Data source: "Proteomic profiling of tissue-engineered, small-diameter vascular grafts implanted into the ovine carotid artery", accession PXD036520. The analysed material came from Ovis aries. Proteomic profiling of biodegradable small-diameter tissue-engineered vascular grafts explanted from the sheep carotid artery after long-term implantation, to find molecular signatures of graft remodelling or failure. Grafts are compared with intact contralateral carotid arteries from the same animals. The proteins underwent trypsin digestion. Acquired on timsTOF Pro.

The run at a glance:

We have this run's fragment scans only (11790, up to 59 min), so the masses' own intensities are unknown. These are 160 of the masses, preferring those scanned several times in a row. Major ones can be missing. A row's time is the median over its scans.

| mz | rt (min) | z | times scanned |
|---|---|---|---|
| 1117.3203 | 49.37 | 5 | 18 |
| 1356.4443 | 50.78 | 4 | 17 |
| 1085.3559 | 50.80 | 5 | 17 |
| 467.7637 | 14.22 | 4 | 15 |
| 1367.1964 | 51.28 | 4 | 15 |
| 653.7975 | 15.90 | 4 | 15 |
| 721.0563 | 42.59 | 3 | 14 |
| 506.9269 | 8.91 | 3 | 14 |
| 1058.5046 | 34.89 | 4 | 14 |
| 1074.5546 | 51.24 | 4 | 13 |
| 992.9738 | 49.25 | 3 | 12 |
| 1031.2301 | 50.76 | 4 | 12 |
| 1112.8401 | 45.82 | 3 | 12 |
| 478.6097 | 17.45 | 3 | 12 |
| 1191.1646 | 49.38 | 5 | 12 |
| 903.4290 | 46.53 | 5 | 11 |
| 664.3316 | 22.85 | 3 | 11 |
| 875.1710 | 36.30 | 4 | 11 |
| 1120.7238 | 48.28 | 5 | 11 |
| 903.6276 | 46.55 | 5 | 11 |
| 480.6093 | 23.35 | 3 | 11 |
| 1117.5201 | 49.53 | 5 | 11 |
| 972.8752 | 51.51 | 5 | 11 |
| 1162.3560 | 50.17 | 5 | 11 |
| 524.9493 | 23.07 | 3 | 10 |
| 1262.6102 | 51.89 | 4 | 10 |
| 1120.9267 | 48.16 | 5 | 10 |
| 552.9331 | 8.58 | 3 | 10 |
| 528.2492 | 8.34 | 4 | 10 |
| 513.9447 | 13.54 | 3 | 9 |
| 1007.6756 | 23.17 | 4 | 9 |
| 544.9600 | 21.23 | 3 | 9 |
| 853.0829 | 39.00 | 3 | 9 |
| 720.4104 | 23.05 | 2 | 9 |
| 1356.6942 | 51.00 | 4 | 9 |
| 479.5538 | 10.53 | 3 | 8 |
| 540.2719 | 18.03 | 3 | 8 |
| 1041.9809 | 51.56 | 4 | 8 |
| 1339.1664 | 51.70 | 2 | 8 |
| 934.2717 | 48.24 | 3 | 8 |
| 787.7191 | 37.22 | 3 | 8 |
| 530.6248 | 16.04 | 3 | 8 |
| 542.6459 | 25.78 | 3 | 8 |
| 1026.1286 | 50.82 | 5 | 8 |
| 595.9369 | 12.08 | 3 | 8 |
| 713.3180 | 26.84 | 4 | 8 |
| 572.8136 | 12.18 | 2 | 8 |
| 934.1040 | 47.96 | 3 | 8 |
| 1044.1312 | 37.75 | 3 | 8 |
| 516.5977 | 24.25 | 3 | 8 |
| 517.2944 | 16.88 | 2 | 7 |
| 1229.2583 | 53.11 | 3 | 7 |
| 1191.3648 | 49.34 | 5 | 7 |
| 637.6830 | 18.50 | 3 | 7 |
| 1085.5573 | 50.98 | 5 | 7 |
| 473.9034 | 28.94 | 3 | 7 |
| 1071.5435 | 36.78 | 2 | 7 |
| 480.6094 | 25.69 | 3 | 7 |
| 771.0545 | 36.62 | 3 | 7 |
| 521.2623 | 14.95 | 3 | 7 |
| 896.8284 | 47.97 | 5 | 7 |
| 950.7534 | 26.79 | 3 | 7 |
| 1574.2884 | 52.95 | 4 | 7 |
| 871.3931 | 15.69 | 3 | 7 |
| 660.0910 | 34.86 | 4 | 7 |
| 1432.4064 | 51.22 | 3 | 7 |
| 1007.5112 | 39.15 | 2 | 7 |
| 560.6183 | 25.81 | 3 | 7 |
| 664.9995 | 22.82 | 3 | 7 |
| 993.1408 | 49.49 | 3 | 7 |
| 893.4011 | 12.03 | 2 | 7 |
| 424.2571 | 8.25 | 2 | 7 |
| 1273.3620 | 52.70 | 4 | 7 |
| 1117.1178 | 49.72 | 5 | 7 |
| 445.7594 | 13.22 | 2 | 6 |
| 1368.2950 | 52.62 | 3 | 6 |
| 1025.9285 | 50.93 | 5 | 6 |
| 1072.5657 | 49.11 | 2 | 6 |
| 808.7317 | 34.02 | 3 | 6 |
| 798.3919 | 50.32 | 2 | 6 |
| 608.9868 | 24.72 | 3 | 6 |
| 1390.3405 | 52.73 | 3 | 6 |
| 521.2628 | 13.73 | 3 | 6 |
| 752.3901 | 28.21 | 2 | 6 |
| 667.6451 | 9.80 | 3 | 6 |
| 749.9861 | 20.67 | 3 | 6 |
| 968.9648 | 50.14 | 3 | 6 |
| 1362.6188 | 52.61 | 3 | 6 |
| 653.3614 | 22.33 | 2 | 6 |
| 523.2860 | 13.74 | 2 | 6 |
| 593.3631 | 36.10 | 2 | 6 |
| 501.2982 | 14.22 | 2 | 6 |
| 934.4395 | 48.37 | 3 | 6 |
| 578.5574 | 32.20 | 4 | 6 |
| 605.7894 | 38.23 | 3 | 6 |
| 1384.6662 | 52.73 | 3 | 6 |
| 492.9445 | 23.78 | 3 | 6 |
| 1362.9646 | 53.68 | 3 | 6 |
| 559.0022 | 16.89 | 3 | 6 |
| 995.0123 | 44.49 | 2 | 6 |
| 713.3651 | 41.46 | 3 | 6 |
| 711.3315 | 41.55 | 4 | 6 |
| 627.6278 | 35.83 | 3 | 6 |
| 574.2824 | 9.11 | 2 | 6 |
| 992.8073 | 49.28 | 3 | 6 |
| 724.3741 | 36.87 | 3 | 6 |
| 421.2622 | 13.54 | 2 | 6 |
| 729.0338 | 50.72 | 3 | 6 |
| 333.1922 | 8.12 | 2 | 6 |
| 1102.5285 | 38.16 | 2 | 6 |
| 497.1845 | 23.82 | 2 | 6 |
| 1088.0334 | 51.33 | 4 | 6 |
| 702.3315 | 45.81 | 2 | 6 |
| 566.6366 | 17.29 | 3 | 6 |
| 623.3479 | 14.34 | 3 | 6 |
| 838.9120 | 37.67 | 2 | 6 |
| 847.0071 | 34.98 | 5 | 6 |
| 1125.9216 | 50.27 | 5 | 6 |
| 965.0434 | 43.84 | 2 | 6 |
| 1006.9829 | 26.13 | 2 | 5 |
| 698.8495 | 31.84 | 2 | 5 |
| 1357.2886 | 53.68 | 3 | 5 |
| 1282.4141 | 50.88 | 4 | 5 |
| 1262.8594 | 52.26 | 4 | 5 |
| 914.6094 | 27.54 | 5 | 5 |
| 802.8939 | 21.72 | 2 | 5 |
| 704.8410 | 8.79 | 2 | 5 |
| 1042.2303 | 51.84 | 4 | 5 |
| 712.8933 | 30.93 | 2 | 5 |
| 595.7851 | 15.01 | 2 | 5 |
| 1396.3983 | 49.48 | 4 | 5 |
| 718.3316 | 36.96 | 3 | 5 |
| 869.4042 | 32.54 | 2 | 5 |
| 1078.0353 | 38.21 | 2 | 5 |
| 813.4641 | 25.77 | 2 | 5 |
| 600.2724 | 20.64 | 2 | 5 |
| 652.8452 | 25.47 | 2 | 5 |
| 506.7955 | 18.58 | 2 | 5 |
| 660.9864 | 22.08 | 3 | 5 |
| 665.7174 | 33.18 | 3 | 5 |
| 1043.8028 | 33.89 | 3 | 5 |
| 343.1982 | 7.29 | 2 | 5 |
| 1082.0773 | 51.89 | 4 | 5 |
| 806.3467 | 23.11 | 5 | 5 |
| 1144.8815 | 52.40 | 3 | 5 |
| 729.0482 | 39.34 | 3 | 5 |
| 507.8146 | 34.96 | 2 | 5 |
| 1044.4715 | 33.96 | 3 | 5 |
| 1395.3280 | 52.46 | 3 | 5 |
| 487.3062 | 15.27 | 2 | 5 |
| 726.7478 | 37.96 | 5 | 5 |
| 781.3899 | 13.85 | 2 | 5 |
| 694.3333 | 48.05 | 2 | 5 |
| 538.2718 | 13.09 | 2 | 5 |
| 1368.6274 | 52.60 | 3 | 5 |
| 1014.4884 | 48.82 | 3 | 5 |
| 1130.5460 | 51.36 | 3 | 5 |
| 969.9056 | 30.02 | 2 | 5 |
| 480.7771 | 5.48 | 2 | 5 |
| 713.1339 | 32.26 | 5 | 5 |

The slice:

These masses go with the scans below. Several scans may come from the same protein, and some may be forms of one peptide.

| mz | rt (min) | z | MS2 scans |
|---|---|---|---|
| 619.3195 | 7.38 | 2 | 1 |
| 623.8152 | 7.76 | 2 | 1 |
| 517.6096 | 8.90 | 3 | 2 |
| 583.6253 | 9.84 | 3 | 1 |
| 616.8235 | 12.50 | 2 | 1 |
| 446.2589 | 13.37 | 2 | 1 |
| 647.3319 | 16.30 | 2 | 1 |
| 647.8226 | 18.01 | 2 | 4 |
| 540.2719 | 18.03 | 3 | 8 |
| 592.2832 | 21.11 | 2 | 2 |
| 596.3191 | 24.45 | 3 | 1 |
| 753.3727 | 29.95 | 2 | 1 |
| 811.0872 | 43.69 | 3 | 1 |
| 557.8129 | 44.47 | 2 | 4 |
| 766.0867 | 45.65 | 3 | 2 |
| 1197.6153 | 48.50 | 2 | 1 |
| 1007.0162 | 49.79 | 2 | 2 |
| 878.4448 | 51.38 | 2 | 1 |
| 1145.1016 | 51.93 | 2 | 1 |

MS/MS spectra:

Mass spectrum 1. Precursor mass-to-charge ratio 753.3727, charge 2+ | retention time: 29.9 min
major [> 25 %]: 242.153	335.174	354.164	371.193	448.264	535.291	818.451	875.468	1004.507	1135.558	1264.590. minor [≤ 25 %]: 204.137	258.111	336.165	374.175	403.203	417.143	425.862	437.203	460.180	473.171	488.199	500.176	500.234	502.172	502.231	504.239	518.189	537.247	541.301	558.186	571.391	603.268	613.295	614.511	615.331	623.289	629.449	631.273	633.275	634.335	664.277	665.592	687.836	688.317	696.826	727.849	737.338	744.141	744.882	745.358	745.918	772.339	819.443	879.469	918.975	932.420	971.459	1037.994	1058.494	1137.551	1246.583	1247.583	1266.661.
Fragment annotation: 204.14 [y2 +GK], 335.17 [y3 +M], 448.26 [y4 +I], 535.29 [y5 +S], 818.45 [y8 +PSV], 875.47 [y9 +G], 1004.51 [y10 +E], 1135.56 [y11 +M], 1264.59 [y12 +E], 696.83 [y13++ +Q], 242.15 [b2 +LQ], 371.19 [b3 +E], 502.23 [b4 +M], 631.27 [b5 +E], 971.46 [b9], 1058.49 [b10 +S], 1246.58 [y12-H2O], 1247.58 [y12-NH3], 687.84 [y13-H2O++], 688.32 [y13-NH3++], 354.16 [b3-NH3], 258.11 [int. QE], 518.19 [int. QEME]
Proposed peptide: LQEMEGPSVSIMGK (confidence 0.99)

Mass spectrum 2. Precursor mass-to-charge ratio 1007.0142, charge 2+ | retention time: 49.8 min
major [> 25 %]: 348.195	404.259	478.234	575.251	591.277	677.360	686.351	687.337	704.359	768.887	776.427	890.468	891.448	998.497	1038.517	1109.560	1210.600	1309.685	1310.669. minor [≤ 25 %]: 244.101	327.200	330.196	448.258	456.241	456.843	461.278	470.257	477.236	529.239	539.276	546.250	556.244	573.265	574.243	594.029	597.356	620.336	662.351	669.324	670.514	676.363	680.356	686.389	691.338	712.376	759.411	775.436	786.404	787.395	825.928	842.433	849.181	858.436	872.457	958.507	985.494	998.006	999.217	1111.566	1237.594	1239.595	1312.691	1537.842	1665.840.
Fragment annotation: 404.26 [y3 +KTR], 620.34 [y5 +SE], 677.36 [y6 +G], 776.43 [y7 +V], 891.45 [y8 +D], 1038.52 [y9 +F], 1109.56 [y10 +A], 1210.60 [y11 +T], 1309.69 [y12 +V], 1665.84 [y15 +ENL], 348.20 [b3 +SFL], 477.24 [b4 +E], 591.28 [b5 +N], 704.36 [b6 +L], 1237.59 [b11], 759.41 [y7-NH3], 573.27 [b5-H2O], 574.24 [b5-NH3], 686.35 [b6-H2O], 687.34 [b6-NH3], 786.40 [b7-NH3], 958.51 [b9-NH3], 676.36 [a6], 998.01 [precursor-H2O++], 998.50 [precursor-NH3++], 327.20 [int. NLV], 470.26 [int. LENL]
Proposed peptide: SFLENLVTAFDVGSEKTR (confidence 0.99)

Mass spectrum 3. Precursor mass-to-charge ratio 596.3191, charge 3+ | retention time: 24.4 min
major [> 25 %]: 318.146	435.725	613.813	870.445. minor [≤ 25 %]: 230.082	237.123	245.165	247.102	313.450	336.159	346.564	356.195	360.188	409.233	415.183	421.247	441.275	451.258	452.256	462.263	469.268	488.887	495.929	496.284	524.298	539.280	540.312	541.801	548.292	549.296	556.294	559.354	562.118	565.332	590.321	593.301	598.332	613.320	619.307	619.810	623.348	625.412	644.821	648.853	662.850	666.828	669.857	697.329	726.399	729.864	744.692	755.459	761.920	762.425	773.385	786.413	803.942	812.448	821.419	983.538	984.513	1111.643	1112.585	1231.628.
Fragment annotation: 462.26 [y4], 549.30 [y5 +S], 773.39 [y7 +SH], 870.45 [y8 +P], 435.73 [y8++], 983.54 [y9 +I], 556.29 [y10++ +Q], 613.32 [y11++ +N], 669.86 [y12++ +L], 726.40 [y13++ +I], 761.92 [y14++ +A], 812.45 [y15++ +T], 336.16 [b3 +YTA], 803.94 [y15-NH3++], 318.15 [b3-H2O], 786.41 [b7-H2O], 237.12 [a2], 590.32 [precursor-H2O+++], 356.20 [int. LNQ], 762.43 [y14++ M+1]
Proposed peptide: YTAILNQIPSHSTSVR (confidence 0.99)

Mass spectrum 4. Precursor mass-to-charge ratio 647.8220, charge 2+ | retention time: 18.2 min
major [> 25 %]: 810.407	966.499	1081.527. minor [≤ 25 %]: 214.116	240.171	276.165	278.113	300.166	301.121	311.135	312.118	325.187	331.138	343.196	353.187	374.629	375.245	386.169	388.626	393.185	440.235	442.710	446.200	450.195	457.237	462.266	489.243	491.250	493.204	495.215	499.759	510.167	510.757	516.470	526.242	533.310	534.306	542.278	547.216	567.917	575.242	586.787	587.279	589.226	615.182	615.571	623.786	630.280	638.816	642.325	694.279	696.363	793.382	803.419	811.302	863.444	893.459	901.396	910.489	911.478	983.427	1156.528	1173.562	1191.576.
Fragment annotation: 276.17 [y2 +TR], 462.27 [y4 +SV], 533.31 [y5 +A], 696.36 [y6 +Y], 810.41 [y7 +N], 966.50 [y9 +GV], 1081.53 [y10 +N[+0.9840]], 214.12 [b2 +NV], 386.17 [b4 +N[+0.9840]G], 793.38 [y7-NH3], 311.14 [b3-H2O], 312.12 [b3-NH3], 638.82 [precursor-H2O++], 278.11 [int. NY]
Proposed peptide: NVN[+0.9840]GVNYASVTR (confidence 0.99)

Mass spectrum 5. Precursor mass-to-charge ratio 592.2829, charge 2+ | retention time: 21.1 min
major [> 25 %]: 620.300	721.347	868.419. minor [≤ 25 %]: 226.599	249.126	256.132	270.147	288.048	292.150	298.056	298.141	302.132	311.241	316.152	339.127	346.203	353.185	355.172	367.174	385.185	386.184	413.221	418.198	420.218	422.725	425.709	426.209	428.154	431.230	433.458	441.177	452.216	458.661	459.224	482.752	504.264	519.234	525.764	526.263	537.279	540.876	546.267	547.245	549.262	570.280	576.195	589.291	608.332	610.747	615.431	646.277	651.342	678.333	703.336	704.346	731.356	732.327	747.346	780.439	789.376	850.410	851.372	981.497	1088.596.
Fragment annotation: 420.22 [y4], 549.26 [y5 +E], 620.30 [y6 +A], 721.35 [y7 +T], 868.42 [y8 +F], 981.50 [y9 +L], 316.15 [b3 +DSL], 851.37 [b8], 703.34 [y7-H2O], 850.41 [y8-H2O], 425.71 [y8-H2O++], 525.76 [y10-H2O++], 526.26 [y10-NH3++], 298.14 [b3-H2O], 302.13 [int. TAE]
Proposed peptide: DSLFTAESGTR (confidence 0.99)

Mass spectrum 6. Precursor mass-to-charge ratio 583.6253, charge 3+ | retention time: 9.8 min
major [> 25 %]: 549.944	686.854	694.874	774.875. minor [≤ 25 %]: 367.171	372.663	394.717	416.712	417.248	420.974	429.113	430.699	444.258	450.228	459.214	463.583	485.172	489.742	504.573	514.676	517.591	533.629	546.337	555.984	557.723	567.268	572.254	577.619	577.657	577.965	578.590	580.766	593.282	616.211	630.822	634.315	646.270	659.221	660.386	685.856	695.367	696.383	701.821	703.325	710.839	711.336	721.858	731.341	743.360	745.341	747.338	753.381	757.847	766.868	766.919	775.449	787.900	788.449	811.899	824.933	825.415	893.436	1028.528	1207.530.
Fragment annotation: 394.72 [y6++], 774.88 [y12++], 549.94 [y13+++ +V], 745.34 [b12++], 450.23 [y7-H2O++], 685.86 [y11-H2O++], 577.62 [precursor-H2O+++]
Proposed peptide: TVC[+57.0215]SRVEEQDREIK (confidence 0.60)

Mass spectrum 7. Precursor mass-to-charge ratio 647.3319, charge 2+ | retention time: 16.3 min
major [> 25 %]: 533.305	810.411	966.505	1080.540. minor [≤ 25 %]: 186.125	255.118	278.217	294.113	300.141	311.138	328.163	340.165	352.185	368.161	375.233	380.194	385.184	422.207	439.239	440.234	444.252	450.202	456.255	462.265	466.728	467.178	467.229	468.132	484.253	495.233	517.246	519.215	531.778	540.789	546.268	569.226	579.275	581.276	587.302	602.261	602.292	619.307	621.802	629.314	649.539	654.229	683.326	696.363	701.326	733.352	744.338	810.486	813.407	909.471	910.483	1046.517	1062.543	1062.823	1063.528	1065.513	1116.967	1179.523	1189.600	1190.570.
Compared with scan 4, this peptide measures about 0.98 Da lighter. Shared peaks include scan 4's y4, y5, y6, y7 and y9. Shifted by that mass: that scan's b4 to 385.18, y10 to 1080.54.
Fragment annotation: 375.23 [y3 +VTR], 462.27 [y4 +S], 533.31 [y5 +A], 696.36 [y6 +Y], 810.41 [y7 +N], 909.47 [y8 +V], 966.51 [y9 +G], 1080.54 [y10 +N], 328.16 [b3 +NVN], 385.18 [b4 +G], 484.25 [b5 +V], 444.25 [y4-H2O], 1062.54 [y10-H2O], 1063.53 [y10-NH3], 531.78 [y10-H2O++], 311.14 [b3-NH3], 368.16 [b4-NH3], 467.23 [b5-NH3], 581.28 [b6-NH3], 744.34 [b7-NH3], 186.13 [a2], 456.26 [a5]
Proposed peptide: NVNGVNYASVTR (confidence 0.99)

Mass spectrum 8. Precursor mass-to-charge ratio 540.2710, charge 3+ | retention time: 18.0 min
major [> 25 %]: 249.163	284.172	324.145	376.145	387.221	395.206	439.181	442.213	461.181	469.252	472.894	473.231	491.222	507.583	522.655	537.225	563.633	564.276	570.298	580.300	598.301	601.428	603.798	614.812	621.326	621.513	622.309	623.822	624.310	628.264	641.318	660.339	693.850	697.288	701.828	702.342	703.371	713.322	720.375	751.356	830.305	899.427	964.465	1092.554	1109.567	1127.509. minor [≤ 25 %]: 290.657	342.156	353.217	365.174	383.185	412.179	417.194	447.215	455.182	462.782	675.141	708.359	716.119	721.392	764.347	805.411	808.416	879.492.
Fragment annotation: 284.17 [y2 +HK], 469.25 [y4 +GQ], 598.30 [y5 +E], 713.32 [y6 +D], 899.43 [y8 +SV], 1109.57 [y10 +PL], 623.82 [y11++ +H], 720.38 [b6], 395.21 [y3-NH3], 614.81 [y11-H2O++], 751.36 [y13-H2O++], 641.32 [int. PLSVDE]
Proposed peptide: VSWHPLSVDEGQHK (confidence 0.99)

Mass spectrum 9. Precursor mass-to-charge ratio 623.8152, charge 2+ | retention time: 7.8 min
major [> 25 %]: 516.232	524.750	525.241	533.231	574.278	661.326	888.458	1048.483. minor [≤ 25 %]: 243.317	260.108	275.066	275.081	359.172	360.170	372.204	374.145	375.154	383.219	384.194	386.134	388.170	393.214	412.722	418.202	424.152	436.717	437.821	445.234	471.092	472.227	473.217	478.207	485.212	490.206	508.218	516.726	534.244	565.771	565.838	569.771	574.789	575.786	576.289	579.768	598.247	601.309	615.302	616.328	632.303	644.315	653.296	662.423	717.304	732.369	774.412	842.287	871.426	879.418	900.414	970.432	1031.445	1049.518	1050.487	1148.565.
Fragment annotation: 418.20 [y3 +NER], 533.23 [y4 +D], 661.33 [y5 +K], 774.41 [y6 +I], 888.46 [y7 +N], 1048.48 [y8 +C[+57.0215]], 524.75 [y8++], 574.28 [y9++ +V], 359.17 [b3 +VVC[+57.0215]], 473.22 [b4 +N], 871.43 [y7-NH3], 1031.45 [y8-NH3], 516.23 [y8-NH3++], 565.77 [y9-NH3++], 615.30 [precursor-NH3++], 260.11 [int. VC[+57.0215]], 275.08 [int. C[+57.0215]N]
Proposed peptide: VVC[+57.0215]NIKDNER (confidence 0.99)

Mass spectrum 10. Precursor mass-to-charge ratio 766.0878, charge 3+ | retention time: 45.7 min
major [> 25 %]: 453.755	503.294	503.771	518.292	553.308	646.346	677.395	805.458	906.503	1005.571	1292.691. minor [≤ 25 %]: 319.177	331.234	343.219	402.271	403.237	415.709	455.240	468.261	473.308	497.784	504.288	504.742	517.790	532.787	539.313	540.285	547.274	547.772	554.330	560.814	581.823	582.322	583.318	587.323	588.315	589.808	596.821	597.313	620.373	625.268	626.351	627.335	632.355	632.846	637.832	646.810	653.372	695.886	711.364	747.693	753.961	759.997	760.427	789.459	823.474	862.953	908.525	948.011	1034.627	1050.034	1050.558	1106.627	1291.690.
Fragment annotation: 331.23 [y3 +ALK], 402.27 [y4 +A], 473.31 [y5 +A], 620.37 [y6 +F], 677.40 [y7 +G], 805.46 [y8 +Q], 906.50 [y9 +T], 453.76 [y9++], 1005.57 [y10 +V], 503.29 [y10++], 403.24 [b4], 540.29 [b5 +H], 653.37 [b6 +I], 823.47 [b8 +LG], 517.79 [b10++ +PN], 553.31 [b11++ +A], 581.82 [b12++ +G], 1291.69 [b13 +E], 646.35 [b13++], 695.89 [b14++ +V], 948.01 [b19++], 587.32 [y12-H2O++], 637.83 [b13-NH3++], 455.24 [int. GFHI], 518.29 [b10++ M+1], 582.32 [b12++ M+1], 1292.69 [b13 M+1]
Proposed peptide: VVGFHILGPNAGEVTQGFAAALK (confidence 0.99)

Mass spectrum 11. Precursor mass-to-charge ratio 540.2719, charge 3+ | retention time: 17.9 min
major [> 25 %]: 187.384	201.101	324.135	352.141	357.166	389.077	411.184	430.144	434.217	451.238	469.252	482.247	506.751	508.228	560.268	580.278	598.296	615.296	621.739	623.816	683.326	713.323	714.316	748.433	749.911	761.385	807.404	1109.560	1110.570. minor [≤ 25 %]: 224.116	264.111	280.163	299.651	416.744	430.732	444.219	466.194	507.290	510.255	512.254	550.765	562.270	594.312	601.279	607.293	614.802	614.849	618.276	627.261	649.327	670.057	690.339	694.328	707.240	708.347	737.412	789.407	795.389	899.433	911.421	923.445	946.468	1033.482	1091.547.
The same precursor as scan 8 and at about the same time. Recurring here: that scan's y4, y5, y6, y8, y10 and y11++.
Fragment annotation: 469.25 [y4], 598.30 [y5 +E], 299.65 [y5++], 713.32 [y6 +D], 357.17 [y6++], 899.43 [y8 +SV], 506.75 [y9++ +L], 1109.56 [y10 +P], 623.82 [y11++ +H], 510.26 [b4], 607.29 [b5 +P], 807.40 [b7 +LS], 580.28 [y5-H2O], 1091.55 [y10-H2O], 614.80 [y11-H2O++], 615.30 [y11-NH3++], 708.35 [y12-NH3++], 789.41 [b7-H2O], 508.23 [int. SWHP], 1110.57 [y10 M+1]
Proposed peptide: VSWHPLSVDEGQHK (confidence 0.99)

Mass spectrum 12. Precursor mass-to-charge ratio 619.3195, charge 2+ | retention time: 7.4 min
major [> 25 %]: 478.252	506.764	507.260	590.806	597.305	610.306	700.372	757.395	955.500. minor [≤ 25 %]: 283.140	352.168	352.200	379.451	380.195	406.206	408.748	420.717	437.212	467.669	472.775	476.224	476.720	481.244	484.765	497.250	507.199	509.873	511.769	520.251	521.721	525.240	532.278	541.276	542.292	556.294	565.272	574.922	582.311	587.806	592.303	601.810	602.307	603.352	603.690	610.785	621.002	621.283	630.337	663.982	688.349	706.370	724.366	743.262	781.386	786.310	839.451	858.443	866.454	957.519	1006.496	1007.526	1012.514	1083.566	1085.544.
Fragment annotation: 532.28 [y5], 700.37 [y7 +PA], 757.40 [y8 +G], 858.44 [y9 +T], 955.50 [y10 +P], 478.25 [y10++], 1012.51 [y11 +G], 506.76 [y11++], 1083.57 [y12 +A], 590.81 [y13++ +P], 283.14 [b4], 380.20 [b5 +P], 481.24 [b6 +T], 1006.50 [b12], 420.72 [y9-H2O++], 520.25 [b7-H2O], 688.35 [b9-H2O], 352.20 [a5], 610.31 [precursor-H2O++]
Proposed peptide: GPAGPTGPAGKDGR (confidence 0.99)

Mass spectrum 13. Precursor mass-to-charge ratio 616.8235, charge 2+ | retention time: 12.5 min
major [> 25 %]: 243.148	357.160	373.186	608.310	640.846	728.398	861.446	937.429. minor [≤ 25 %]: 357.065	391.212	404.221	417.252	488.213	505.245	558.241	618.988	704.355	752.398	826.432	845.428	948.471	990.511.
Fragment annotation: 404.22 [y3 +TQR], 728.40 [y6 +PNL], 990.51 [y8 +FD], 243.15 [b2 +NK], 505.25 [b4 +FD], 373.19 [b3-NH3], 488.21 [b4-NH3], 608.31 [precursor-NH3++]
Proposed peptide: NKFDPNLTQR (confidence 0.90)

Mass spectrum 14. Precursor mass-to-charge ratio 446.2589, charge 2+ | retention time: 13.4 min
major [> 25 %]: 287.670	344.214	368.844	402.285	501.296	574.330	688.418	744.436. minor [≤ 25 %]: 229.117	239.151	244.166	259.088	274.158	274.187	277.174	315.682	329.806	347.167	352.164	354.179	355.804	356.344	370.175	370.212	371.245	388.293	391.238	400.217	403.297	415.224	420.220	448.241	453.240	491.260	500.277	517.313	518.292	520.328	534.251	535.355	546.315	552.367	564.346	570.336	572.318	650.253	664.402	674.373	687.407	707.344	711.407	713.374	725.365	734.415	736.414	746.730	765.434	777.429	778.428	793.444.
Fragment annotation: 274.19 [y2 +VR], 402.29 [y3 +K], 517.31 [y4 +D], 574.33 [y5 +G], 287.67 [y5++], 687.41 [y6 +L], 344.21 [y6++], 744.44 [y7 +G], 500.28 [y4-NH3], 400.22 [int. GDKV]
Proposed peptide: FGLGDKVR (confidence 0.99)

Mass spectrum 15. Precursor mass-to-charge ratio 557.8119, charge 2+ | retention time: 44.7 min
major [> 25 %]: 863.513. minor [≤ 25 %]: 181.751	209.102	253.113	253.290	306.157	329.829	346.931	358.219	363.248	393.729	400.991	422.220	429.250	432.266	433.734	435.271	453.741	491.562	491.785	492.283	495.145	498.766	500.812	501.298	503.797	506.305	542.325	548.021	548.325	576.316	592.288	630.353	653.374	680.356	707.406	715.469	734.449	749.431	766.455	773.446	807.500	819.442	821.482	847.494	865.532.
Fragment annotation: 435.27 [y3 +FLR], 506.31 [y4 +A], 653.37 [y5 +F], 766.46 [y6 +L], 863.51 [y7 +P], 432.27 [y7++], 680.36 [b6], 749.43 [y6-NH3], 492.28 [y8-NH3++], 429.25 [int. PLFA], 576.32 [int. PLFAF]
Proposed peptide: [+43.0058]-AHPLFAFLR (confidence 0.90)

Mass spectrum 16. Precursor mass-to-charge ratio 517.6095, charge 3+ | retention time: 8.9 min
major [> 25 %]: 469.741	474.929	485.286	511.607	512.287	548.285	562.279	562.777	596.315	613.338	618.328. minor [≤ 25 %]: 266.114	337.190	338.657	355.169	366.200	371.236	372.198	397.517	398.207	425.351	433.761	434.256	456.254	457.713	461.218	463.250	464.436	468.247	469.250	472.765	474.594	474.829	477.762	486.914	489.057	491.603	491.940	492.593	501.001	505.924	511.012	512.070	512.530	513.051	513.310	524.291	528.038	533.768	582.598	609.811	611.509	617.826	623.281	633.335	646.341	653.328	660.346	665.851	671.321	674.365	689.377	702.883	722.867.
Fragment annotation: 485.29 [y5], 613.34 [y6 +Q], 548.29 [y11++], 474.59 [y14+++ +GLR], 456.25 [b4], 469.74 [b9++], 533.77 [b10++ +Q], 562.28 [b11++ +G], 660.35 [b13++ +PV], 468.25 [y5-NH3], 596.32 [y6-NH3], 617.83 [y12-NH3++], 674.37 [y13-NH3++], 702.88 [y14-NH3++], 511.61 [precursor-H2O+++], 562.78 [b11++ M+1]
Proposed peptide: EGLRGPRGDQGPVGR (confidence 0.90)

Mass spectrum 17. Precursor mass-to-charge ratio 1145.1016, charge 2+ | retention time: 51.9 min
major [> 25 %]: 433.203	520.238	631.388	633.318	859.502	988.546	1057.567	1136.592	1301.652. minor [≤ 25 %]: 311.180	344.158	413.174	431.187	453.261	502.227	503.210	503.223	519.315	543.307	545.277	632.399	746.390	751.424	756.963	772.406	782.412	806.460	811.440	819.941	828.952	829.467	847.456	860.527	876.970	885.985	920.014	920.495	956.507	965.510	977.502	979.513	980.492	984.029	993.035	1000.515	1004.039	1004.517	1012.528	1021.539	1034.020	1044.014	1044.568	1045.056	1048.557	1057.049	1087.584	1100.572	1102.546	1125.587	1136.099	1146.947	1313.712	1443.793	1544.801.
Fragment annotation: 433.20 [y5], 520.24 [y6 +S], 633.32 [y7 +L], 746.39 [y8 +L], 847.46 [y9 +T], 1301.65 [y13], 631.39 [b5], 859.50 [b7 +DI], 988.55 [b8 +E], 1313.71 [b11 +PDI], 772.41 [b13++ +ET], 828.95 [b14++ +L], 993.04 [b17++ +LSQ], 1021.54 [b18++ +G], 1057.05 [b19++ +A], 1100.57 [b20++ +S], 502.23 [y6-H2O], 503.21 [y6-NH3], 819.94 [b14-H2O++], 876.97 [b15-NH3++], 920.01 [b16-H2O++], 920.50 [b16-NH3++], 984.03 [b17-H2O++], 1012.53 [b18-H2O++], 1048.56 [b19-NH3++], 1136.10 [precursor-H2O++], 1136.59 [precursor-NH3++], 344.16 [int. SQGA]
Proposed peptide: RFLTIDIEPDIETLLSQGASA (confidence 0.99)

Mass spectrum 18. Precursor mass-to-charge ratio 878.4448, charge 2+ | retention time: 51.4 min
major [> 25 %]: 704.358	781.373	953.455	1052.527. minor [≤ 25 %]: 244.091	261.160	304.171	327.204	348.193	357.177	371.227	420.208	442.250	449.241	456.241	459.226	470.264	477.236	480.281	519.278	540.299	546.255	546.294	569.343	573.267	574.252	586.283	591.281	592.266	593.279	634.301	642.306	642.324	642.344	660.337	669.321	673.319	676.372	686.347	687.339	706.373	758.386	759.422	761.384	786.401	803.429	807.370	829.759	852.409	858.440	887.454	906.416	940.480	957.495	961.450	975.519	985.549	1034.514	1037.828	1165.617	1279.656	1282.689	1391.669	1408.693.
Compared with scan 2, this peptide measures about 257.14 Da lighter. The peaks in common include that scan's b3, b4, b5 and b6. Shifted by that mass: that scan's y7 to 519.28 (y5 here), y8 to 634.30 (y6 here), y9 to 781.37 (y7 here), y10 to 852.41 (y8 here), y11 to 953.46 (y9 here).
Fragment annotation: 420.21 [y4], 519.28 [y5 +V], 634.30 [y6 +D], 781.37 [y7 +F], 852.41 [y8 +A], 953.46 [y9 +T], 1052.53 [y10 +V], 1165.62 [y11 +L], 1279.66 [y12 +N], 1408.69 [y13 +E], 761.38 [y14++ +L], 348.19 [b3 +SFL], 477.24 [b4 +E], 591.28 [b5 +N], 704.36 [b6 +L], 803.43 [b7 +V], 975.52 [b9 +TA], 1034.51 [y10-H2O], 1391.67 [y13-NH3], 459.23 [b4-H2O], 573.27 [b5-H2O], 574.25 [b5-NH3], 686.35 [b6-H2O], 687.34 [b6-NH3], 786.40 [b7-NH3], 887.45 [b8-NH3], 957.50 [b9-H2O], 449.24 [a4], 244.09 [int. EN], 261.16 [int. FL], 327.20 [int. NLV], 357.18 [int. LEN], 470.26 [int. LENL]
Proposed peptide: SFLENLVTAFDVGSEK (confidence 0.99)

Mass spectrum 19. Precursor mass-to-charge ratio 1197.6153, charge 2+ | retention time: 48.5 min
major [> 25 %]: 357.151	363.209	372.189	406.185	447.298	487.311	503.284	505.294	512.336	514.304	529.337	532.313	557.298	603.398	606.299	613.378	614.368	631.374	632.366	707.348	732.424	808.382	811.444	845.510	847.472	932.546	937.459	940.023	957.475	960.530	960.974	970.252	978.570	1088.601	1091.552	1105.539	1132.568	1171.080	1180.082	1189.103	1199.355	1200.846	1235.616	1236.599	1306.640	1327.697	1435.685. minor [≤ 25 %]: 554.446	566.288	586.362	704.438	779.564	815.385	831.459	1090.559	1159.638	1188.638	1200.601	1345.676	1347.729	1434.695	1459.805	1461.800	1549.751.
Fragment annotation: 406.19 [y3 +C[+57.0215]AR], 606.30 [y5 +SL], 707.35 [y6 +T], 808.38 [y7 +T], 1235.62 [y11], 1306.64 [y12 +A], 1434.70 [y13 +Q], 1090.56 [y20++], 532.31 [b5], 631.37 [b6 +V], 732.42 [b7 +T], 847.47 [b8 +D], 960.53 [b9 +L], 1088.60 [b10 +Q], 1159.64 [b11 +A], 1345.68 [b13 +DA], 514.30 [b5-H2O], 613.38 [b6-H2O], 1327.70 [b13-H2O], 932.55 [a9], 1188.64 [precursor-H2O++], 1189.10 [precursor-NH3++]
Proposed peptide: TLFLGVTDLQADAIQTTSLC[+57.0215]AR (confidence 0.99)

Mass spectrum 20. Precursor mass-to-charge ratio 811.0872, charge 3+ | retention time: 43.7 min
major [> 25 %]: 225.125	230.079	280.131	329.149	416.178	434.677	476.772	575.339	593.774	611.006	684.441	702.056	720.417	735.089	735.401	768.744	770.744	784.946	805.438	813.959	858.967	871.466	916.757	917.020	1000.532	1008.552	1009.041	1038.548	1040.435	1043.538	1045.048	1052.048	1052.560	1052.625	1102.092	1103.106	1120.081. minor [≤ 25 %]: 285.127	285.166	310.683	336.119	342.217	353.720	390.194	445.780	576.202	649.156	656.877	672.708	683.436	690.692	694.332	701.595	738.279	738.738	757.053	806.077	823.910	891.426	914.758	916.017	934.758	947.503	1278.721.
Fragment annotation: 683.44 [y6], 342.22 [y6++], 476.77 [y9++ +GPD], 720.42 [y13++], 784.95 [y14++ +E], 1008.55 [y17++ +WNF], 1052.05 [y18++ +S], 230.08 [b2 +ND], 329.15 [b3 +V], 416.18 [b4 +S], 1043.54 [y18-NH3++], 1120.08 [b20-H2O++]
Proposed peptide: NDVSWNFEKFLVGPDGVPVRR (confidence 0.90)

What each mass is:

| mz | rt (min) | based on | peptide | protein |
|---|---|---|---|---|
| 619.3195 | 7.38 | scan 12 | GPAGPTGPAGKDGR | COL1A2 |
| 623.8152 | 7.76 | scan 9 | VVC[+57.0215]NIKDNER | Thioredoxin reductase 1, cytoplasmic (A0A836D836) |
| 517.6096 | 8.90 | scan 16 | EGLRGPRGDQGPVGR | COL1A2 |
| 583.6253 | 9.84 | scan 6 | TVC[+57.0215]SRVEEQDREIK (uncertain) | COL14A1, if the peptide is right |
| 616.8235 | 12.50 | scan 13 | NKFDPNLTQR | SERPINF2 |
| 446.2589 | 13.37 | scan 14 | FGLGDKVR | Complement C2 (A0A835ZVB8) |
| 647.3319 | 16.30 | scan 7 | NVNGVNYASVTR | CTSZ |
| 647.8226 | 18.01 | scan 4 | NVN[+0.9840]GVNYASVTR | CTSZ |
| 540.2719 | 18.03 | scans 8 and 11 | VSWHPLSVDEGQHK | COL14A1 |
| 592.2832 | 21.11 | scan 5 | DSLFTAESGTR | COL14A1 |
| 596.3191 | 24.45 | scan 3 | YTAILNQIPSHSTSVR | COL14A1 |
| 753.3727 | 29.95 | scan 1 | LQEMEGPSVSIMGK | COL14A1 |
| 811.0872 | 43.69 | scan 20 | NDVSWNFEKFLVGPDGVPVRR | GPX1 |
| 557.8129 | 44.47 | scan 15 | [+43.0058]-AHPLFAFLR | GPX1 |
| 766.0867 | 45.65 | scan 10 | VVGFHILGPNAGEVTQGFAAALK | Thioredoxin reductase 1, cytoplasmic (A0A836D836) |
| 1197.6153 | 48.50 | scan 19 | TLFLGVTDLQADAIQTTSLC[+57.0215]AR | COL14A1 |
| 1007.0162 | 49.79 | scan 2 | SFLENLVTAFDVGSEKTR | COL14A1 |
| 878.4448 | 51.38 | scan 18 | SFLENLVTAFDVGSEK | COL14A1 |
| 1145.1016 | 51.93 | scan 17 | RFLTIDIEPDIETLLSQGASA | GPX1 |

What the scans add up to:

- Scans 1, 2, 3, 5, 8, 11, 18 and 19: 7 peptides of Collagen type XIV alpha 1 chain (COL14A1, A0AC11D2D4). These scans cover residues 187-204, 650-663, 926-947, 1000-1013, 1130-1140 and 1644-1659 of its 1887 residues. Scan 6 may belong here too.
- Scans 9 and 10: 2 peptides of Thioredoxin reductase 1, cytoplasmic (JEQ12_014746, A0A836D836). These scans cover residues 842-874 of its 914 residues.
- Scans 12 and 16: 2 peptides of Collagen type I alpha 2 chain (COL1A2, A0AC11C1N4). These scans cover residues 814-828 and 1052-1065 of its 1364 residues.
- Scans 15, 17 and 20: 3 peptides of Glutathione peroxidase 1 (GPX1, A0AC11CAF9). These scans cover residues 125-133, 161-181 and 185-205 of its 205 residues.